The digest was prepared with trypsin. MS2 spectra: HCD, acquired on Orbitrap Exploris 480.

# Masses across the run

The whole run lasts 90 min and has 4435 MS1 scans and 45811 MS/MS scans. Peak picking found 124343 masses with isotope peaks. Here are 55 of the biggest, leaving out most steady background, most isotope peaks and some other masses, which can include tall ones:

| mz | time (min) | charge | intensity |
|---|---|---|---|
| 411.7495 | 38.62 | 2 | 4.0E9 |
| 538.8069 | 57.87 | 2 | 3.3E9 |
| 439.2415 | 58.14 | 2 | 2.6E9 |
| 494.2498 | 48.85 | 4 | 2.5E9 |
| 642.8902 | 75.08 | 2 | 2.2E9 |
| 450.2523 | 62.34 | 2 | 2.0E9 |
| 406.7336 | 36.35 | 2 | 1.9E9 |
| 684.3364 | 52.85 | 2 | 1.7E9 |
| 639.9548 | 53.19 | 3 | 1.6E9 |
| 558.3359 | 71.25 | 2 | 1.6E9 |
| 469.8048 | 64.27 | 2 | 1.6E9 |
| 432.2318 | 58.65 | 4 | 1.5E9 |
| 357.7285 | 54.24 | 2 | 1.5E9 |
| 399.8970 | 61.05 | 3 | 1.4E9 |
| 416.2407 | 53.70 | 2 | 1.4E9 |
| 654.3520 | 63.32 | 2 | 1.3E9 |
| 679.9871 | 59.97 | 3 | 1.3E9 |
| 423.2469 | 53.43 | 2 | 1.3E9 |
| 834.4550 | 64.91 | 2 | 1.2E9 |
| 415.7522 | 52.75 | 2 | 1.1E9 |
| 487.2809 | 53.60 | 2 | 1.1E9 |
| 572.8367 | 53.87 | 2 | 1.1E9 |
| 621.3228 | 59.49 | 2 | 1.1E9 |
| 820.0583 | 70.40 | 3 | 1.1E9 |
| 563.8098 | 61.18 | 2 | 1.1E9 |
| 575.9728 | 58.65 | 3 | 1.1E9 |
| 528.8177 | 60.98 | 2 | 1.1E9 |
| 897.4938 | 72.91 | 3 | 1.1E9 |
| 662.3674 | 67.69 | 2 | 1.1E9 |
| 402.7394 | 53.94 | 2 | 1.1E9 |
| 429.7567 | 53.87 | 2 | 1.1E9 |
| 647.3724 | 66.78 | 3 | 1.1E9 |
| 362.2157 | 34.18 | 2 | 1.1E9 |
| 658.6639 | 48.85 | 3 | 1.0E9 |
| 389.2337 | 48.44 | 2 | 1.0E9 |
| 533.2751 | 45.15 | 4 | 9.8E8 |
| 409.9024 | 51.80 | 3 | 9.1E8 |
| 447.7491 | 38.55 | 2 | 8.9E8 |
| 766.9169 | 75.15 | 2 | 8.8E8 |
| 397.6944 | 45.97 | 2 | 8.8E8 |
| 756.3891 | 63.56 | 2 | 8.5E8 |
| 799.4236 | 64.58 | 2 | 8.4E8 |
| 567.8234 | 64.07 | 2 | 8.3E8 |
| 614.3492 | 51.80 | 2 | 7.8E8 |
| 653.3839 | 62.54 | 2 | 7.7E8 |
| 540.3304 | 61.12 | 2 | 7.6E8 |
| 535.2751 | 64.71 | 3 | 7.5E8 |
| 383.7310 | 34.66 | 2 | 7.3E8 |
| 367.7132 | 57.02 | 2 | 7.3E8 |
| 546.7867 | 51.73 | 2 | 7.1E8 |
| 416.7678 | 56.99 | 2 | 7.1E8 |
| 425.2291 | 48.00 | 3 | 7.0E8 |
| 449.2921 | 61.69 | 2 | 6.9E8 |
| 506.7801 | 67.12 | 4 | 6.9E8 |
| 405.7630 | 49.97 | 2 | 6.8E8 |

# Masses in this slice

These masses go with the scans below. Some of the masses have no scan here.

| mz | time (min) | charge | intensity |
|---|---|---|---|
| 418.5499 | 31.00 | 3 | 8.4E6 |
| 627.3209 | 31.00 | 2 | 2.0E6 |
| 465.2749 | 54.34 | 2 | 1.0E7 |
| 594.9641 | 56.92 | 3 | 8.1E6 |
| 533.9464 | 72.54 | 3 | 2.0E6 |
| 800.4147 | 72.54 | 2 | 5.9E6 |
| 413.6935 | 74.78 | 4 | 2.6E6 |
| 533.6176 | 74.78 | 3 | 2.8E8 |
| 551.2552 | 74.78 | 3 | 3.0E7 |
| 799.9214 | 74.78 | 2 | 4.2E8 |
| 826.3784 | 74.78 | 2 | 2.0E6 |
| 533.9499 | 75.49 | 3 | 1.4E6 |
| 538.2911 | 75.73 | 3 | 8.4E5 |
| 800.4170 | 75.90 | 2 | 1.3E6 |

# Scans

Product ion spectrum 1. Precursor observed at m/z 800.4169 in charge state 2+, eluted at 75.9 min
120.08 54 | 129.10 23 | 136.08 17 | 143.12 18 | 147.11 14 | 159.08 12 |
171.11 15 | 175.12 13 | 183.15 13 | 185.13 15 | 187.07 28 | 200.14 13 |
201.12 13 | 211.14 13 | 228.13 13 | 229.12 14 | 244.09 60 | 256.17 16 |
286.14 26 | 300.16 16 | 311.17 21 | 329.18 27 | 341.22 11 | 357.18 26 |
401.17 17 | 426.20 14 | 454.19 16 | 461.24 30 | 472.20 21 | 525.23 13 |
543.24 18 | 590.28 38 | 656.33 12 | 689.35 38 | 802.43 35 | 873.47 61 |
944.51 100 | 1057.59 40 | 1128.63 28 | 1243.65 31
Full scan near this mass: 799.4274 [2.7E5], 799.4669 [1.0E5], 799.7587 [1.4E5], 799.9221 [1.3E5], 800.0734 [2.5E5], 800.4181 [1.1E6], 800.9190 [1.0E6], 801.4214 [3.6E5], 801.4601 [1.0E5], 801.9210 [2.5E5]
Possible sequences:
  ADGLDALAALVEN(deam)AQK (60%)
  ADGLDALAALVENAQ(deam)K (35%)
Annotated peaks, assuming the first: 944.51 -> y9, 873.47 -> y8, 244.09 -> b3, 1057.59 -> y10, 590.28 -> y5, 689.35 -> y6, 802.43 -> y7, 1243.65 -> y12, 461.24 -> y4, 187.07 -> b2, 1128.63 -> y11, 329.18 -> y3-NH3, 286.14 -> DGL internal, 357.18 -> b4, 129.10 -> y1-H2O, 472.20 -> b5, 543.24 -> b6, 143.12 -> GL-CO internal, 401.17 -> DGLD internal, 454.19 -> b5-H2O, 300.16 -> LDA internal, 256.17 -> ALA internal, 171.11 -> GL internal, 185.13 -> AL internal, 147.11 -> y1, 229.12 -> LD internal, 201.12 -> LD-CO internal, 525.23 -> b6-H2O, 159.08 -> a2, 656.33 -> b7

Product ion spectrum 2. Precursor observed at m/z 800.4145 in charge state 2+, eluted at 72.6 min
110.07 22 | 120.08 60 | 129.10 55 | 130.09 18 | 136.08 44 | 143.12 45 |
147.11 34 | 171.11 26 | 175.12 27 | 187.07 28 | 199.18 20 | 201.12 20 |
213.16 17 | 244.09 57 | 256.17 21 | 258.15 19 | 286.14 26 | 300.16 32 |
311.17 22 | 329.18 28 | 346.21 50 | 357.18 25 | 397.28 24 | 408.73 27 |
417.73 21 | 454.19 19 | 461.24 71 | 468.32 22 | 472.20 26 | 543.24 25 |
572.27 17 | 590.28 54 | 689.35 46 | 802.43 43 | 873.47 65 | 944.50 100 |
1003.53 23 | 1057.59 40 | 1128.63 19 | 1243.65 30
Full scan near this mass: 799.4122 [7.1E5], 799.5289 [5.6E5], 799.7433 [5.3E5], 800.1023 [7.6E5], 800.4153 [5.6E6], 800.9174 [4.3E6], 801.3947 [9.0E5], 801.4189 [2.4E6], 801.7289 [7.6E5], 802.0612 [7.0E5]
Possible sequences:
  ADGLDALAALVEN(deam)AQK (98%)
Annotated peaks: 944.50 -> y9, 461.24 -> y4, 873.47 -> y8, 244.09 -> b3, 129.10 -> y1-H2O, 590.28 -> y5, 346.21 -> y3, 689.35 -> y6, 143.12 -> GL-CO internal, 802.43 -> y7, 1057.59 -> y10, 147.11 -> y1, 300.16 -> LDA internal, 1243.65 -> y12, 187.07 -> b2, 329.18 -> y3-NH3, 286.14 -> DGL internal, 171.11 -> GL internal, 472.20 -> b5, 543.24 -> b6, 357.18 -> b4, 256.17 -> ALA internal, 258.15 -> y2-NH3, 1128.63 -> y11, 454.19 -> b5-H2O, 130.09 -> y1-NH3, 572.27 -> y5-H2O, 213.16 -> LV internal

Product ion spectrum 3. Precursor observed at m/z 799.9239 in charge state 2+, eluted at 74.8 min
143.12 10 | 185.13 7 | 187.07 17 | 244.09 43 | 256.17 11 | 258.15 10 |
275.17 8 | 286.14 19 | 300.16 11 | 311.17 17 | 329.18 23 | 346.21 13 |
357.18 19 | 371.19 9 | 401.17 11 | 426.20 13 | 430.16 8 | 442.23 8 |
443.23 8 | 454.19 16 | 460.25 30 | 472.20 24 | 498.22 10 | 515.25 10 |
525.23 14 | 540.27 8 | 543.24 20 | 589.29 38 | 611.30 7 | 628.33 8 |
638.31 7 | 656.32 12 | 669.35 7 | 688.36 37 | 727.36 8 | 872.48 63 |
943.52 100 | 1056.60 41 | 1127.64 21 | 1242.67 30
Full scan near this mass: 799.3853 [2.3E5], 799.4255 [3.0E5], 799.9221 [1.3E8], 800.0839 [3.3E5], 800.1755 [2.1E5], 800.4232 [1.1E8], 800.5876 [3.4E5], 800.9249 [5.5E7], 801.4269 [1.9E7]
Relative to scan 2, this peptide measures about 0.98 Da lighter. The peaks in common include that scan's b2, b3, b4, b5, b6 and y3. Shifted by that mass: scan 2's y4 to 460.25, y5 to 589.29, y6 to 688.36, y8 to 872.48, y9 to 943.52.
Possible sequences:
  ADGLDALAALVENAQK (99%)
Annotated peaks: 943.52 -> y9, 872.48 -> y8, 244.09 -> b3, 1056.60 -> y10, 589.29 -> y5, 688.36 -> y6, 460.25 -> y4, 1242.67 -> y12, 472.20 -> b5, 329.18 -> y3-NH3, 1127.64 -> y11, 543.24 -> b6, 286.14 -> DGL internal, 357.18 -> b4, 187.07 -> b2, 454.19 -> b5-H2O, 525.23 -> b6-H2O, 346.21 -> y3, 656.32 -> b7, 300.16 -> LDA internal, 256.17 -> ALA internal, 401.17 -> DGLD internal, 258.15 -> y2-NH3, 515.25 -> a6, 371.19 -> DALA internal, 727.36 -> b8, 628.33 -> a7, 275.17 -> y2, 443.23 -> y4-NH3, 638.31 -> b7-H2O, 185.13 -> AL internal

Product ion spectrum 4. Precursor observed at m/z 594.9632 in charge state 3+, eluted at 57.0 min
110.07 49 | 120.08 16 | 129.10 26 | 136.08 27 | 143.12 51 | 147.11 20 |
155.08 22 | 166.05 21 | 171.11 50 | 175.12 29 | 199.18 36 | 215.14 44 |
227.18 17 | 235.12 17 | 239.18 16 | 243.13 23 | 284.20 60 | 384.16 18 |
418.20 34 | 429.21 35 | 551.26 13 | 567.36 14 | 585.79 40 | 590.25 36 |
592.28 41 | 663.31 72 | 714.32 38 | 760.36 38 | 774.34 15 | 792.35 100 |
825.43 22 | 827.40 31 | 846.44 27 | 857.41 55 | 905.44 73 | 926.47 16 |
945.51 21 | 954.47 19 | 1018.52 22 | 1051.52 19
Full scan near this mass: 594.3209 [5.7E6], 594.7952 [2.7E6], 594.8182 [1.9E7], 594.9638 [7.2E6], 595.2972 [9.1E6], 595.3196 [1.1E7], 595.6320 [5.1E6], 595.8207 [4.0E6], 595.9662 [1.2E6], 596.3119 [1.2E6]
Possible sequences:
  LNDHAYIVPGLGDAGDR (99%)
Annotated peaks: 857.41 -> y9, 110.07 -> H immonium, 714.32 -> b6, 760.36 -> y8, 590.25 -> y6, 429.21 -> y9^2, 418.20 -> y4, 827.40 -> b7, 175.12 -> y1, 136.08 -> Y immonium, 926.47 -> b8, 551.26 -> b5
Probably co-isolated: GLLLEAGC(cam)EVK (2+), giving 147.11 -> y1, 171.11 -> b2, 284.20 -> b3, 592.28 -> y5, 663.31 -> y6, 792.35 -> y7, 905.44 -> y8, 1018.52 -> y9

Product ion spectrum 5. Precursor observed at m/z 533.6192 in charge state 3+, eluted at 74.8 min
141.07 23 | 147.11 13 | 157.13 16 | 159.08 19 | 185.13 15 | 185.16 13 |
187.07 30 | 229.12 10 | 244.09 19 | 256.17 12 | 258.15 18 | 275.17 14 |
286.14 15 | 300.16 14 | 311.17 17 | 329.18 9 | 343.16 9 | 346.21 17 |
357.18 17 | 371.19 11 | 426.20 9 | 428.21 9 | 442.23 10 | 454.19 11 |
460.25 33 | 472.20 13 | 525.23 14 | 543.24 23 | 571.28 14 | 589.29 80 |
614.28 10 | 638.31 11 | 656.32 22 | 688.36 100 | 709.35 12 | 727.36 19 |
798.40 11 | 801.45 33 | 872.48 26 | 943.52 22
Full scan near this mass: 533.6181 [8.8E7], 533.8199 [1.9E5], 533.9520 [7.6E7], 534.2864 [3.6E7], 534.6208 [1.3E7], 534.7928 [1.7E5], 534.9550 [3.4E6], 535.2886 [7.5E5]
The same neutral mass as scan 3, in a different charge state and at about the same time. The peaks in common include scan 3's b8, y2, y3, y4, y5, y6, y8 and y9.
Possible sequences:
  ADGLDALAALVENAQK (99%)
Annotated peaks: 688.36 -> y6, 589.29 -> y5, 801.45 -> y7, 460.25 -> y4, 187.07 -> b2, 872.48 -> y8, 543.24 -> b6, 943.52 -> y9, 656.32 -> b7, 159.08 -> a2, 727.36 -> b8, 244.09 -> b3, 258.15 -> y2-NH3, 346.21 -> y3, 357.18 -> b4, 157.13 -> AL-CO internal, 286.14 -> DGL internal, 185.13 -> AL internal, 300.16 -> LDA internal, 525.23 -> b6-H2O, 275.17 -> y2, 571.28 -> y5-H2O, 472.20 -> b5, 147.11 -> y1, 709.35 -> b8-H2O, 256.17 -> ALA internal, 798.40 -> b9, 454.19 -> b5-H2O, 371.19 -> DALA internal, 638.31 -> b7-H2O, 229.12 -> LD internal, 329.18 -> y3-NH3, 343.16 -> VEN internal

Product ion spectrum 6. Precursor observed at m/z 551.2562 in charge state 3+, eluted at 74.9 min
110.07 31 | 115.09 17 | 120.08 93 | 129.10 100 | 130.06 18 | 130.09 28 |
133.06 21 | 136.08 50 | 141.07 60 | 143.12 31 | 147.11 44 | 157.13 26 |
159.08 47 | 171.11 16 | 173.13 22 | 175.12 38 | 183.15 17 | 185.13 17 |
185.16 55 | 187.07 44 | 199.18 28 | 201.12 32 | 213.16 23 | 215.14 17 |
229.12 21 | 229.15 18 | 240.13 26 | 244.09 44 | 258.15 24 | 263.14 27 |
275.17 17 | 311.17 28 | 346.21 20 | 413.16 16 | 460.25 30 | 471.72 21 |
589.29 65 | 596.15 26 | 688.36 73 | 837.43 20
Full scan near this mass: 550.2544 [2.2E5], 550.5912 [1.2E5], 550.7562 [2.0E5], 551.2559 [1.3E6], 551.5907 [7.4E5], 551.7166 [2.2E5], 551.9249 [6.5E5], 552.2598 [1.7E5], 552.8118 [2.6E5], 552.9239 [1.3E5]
Compared with scan 5, the neutral mass is about 52.91 Da heavier. Shared peaks include that scan's b2, b3, y1, y2, y3, y4, y5 and y6. Moved by the same mass: that scan's b6 to 596.15.
Possible sequences:
  ADGLDALAALVENAQK with an iron(III) ion in place of three protons (+52.911 Da) (unlocalised) (90%)
Annotated peaks: 129.10 -> y1-H2O, 688.36 -> y6, 589.29 -> y5, 159.08 -> a2, 147.11 -> y1, 244.09 -> b3, 187.07 -> b2, 460.25 -> y4, 130.09 -> y1-NH3, 596.15 -> b6, 258.15 -> y2-NH3, 346.21 -> y3, 275.17 -> y2

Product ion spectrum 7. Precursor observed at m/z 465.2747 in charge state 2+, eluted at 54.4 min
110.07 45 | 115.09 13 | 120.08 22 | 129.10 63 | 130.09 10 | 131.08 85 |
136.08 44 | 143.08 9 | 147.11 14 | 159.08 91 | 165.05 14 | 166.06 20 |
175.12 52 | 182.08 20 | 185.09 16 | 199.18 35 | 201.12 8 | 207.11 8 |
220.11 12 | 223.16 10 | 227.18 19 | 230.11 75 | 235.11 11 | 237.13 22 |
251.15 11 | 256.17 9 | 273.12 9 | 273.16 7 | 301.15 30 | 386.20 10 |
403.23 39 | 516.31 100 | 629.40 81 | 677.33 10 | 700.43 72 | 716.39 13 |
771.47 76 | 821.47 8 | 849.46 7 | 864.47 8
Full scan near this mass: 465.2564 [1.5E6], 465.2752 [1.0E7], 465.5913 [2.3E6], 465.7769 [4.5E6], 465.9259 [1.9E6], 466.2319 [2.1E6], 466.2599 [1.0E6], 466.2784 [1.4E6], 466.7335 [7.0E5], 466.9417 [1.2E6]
Possible sequences:
  SAAAIILDR (99%)
Annotated peaks: 516.31 -> y4, 159.08 -> b2, 131.08 -> a2, 629.40 -> y5, 771.47 -> y7, 230.11 -> b3, 700.43 -> y6, 175.12 -> y1, 403.23 -> y3, 199.18 -> II-CO internal, 301.15 -> b4, 227.18 -> II internal, 115.09 -> AA-CO internal, 386.20 -> y3-NH3, 273.12 -> y2-NH3, 143.08 -> AA internal, 256.17 -> AAI internal, 273.16 -> a4

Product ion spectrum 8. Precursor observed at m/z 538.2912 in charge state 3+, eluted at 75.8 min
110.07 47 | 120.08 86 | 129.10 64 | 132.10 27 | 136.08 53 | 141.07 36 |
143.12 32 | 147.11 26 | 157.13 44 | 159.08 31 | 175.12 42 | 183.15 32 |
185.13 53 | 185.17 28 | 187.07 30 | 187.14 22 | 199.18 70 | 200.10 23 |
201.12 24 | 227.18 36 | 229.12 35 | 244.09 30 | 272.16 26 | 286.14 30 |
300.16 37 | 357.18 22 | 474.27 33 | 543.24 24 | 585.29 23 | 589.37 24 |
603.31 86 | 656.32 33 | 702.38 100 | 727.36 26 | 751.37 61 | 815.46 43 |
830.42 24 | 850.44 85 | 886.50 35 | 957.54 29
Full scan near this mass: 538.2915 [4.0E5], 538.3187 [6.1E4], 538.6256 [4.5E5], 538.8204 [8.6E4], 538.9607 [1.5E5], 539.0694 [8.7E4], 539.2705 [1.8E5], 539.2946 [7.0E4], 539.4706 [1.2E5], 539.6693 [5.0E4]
Possible sequences: unidentified

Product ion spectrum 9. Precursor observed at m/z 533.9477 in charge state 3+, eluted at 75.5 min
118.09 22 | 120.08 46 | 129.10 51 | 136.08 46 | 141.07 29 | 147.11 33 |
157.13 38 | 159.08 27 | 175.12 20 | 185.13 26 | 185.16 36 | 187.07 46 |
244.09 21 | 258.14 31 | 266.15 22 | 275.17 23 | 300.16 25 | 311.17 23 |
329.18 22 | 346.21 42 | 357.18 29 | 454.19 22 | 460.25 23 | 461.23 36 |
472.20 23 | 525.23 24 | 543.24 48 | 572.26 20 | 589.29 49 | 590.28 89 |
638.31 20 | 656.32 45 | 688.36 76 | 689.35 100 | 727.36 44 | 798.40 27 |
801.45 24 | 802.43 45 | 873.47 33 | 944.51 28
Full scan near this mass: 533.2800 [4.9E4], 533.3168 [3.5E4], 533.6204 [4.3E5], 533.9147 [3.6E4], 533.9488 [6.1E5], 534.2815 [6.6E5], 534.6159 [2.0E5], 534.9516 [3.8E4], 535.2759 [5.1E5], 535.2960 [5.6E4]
Same neutral mass as scan 2, in a different charge state, but 3 min later. Shared peaks include that scan's y1, y3, y4, y5, y6, y7, y8 and y9.
Possible sequences:
  ADGLDALAALVEN(deam)AQK (98%)
Annotated peaks: 689.35 -> y6, 590.28 -> y5, 129.10 -> y1-H2O, 543.24 -> b6, 187.07 -> b2, 802.43 -> y7, 656.32 -> b7, 727.36 -> b8, 346.21 -> y3, 157.13 -> AL-CO internal, 461.23 -> y4, 873.47 -> y8, 147.11 -> y1, 258.14 -> y2-NH3, 357.18 -> b4, 944.51 -> y9, 159.08 -> a2, 798.40 -> b9, 185.13 -> AL internal, 300.16 -> LDA internal, 525.23 -> b6-H2O, 472.20 -> b5, 275.17 -> y2, 454.19 -> b5-H2O, 329.18 -> y3-NH3, 244.09 -> b3, 572.26 -> y5-H2O, 638.31 -> b7-H2O

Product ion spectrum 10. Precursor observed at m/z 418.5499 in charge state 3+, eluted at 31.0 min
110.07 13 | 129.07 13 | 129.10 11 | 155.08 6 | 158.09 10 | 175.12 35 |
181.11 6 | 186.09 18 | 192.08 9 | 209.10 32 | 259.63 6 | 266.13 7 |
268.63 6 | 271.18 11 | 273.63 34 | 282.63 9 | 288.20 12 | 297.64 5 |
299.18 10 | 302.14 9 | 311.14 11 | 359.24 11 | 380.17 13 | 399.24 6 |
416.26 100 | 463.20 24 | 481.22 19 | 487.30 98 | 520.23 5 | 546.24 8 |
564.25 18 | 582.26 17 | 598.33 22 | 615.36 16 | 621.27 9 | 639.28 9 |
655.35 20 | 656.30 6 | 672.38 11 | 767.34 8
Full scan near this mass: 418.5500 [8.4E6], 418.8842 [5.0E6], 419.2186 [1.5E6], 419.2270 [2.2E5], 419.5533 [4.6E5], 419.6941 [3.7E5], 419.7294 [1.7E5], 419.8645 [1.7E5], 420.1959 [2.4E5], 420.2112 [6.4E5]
Possible sequences:
  AHGGGTTGQAGALR (99%)
Annotated peaks: 416.26 -> y4, 487.30 -> y5, 175.12 -> y1, 209.10 -> b2, 463.20 -> b6-H2O, 598.33 -> y6-NH3, 655.35 -> y7-NH3, 481.22 -> b6, 186.09 -> GQ internal, 564.25 -> b7-H2O, 582.26 -> b7, 615.36 -> y6, 110.07 -> H immonium, 129.07 -> AG internal, 380.17 -> b5, 288.20 -> y2, 359.24 -> y3, 672.38 -> y7, 271.18 -> y2-NH3, 311.14 -> b8-H2O^2, 158.09 -> y1-NH3, 621.27 -> b8-H2O, 639.28 -> b8, 282.63 -> b7-H2O^2, 767.34 -> b9, 266.13 -> b3, 399.24 -> y4-NH3, 181.11 -> a2

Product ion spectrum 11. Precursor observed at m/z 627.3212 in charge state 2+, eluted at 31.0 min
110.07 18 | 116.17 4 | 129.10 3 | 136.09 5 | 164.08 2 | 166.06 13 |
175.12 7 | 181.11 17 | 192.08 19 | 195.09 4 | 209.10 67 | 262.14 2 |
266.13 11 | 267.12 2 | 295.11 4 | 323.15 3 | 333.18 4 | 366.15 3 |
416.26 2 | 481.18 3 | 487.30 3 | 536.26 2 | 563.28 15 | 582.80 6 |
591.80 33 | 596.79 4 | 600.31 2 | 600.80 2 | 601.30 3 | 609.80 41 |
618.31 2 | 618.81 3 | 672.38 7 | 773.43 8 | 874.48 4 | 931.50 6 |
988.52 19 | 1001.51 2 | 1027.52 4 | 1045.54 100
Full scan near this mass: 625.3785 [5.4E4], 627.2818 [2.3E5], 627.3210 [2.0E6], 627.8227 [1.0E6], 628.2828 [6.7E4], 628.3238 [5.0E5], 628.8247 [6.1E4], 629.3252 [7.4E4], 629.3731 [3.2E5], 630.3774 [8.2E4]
Same neutral mass as scan 10, in a different charge state and at about the same time. The peaks in common include that scan's b2, b3, y1, y4, y5 and y7.
Possible sequences:
  AHGGGTTGQAGALR (99%)
Annotated peaks: 1045.54 -> y12, 209.10 -> b2, 591.80 -> y13^2, 988.52 -> y11, 110.07 -> H immonium, 181.11 -> a2, 266.13 -> b3, 773.43 -> y8, 175.12 -> y1, 672.38 -> y7, 931.50 -> y10, 582.80 -> y13-H2O^2, 195.09 -> HG internal, 874.48 -> y9, 1027.52 -> y12-H2O, 487.30 -> y5, 618.81 -> prec-NH3^2, 323.15 -> b4, 618.31 -> prec-H2O^2, 416.26 -> y4

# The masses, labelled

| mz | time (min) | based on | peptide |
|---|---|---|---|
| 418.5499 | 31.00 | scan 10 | AHGGGTTGQAGALR |
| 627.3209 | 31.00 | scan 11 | AHGGGTTGQAGALR |
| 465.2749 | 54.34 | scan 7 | SAAAIILDR |
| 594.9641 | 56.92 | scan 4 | LNDHAYIVPGLGDAGDR |
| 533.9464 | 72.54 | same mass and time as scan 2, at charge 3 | ADGLDALAALVEN(deam)AQK |
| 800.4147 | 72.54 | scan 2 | ADGLDALAALVEN(deam)AQK |
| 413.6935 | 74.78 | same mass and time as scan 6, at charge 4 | ADGLDALAALVENAQK with an iron(III) ion in place of three protons (+52.911 Da); the site is not settled |
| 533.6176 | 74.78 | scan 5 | ADGLDALAALVENAQK |
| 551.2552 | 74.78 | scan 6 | ADGLDALAALVENAQK with an iron(III) ion in place of three protons (+52.911 Da); the site is not settled |
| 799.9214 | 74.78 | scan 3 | ADGLDALAALVENAQK |
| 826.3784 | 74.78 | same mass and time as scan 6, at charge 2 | ADGLDALAALVENAQK + an iron(III) ion in place of three protons (+52.911 Da) (site open) |
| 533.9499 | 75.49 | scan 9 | ADGLDALAALVEN(deam)AQK |
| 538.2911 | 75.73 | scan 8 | unknown |
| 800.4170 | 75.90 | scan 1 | ADGLDALAALVEN(deam)AQK (site uncertain) |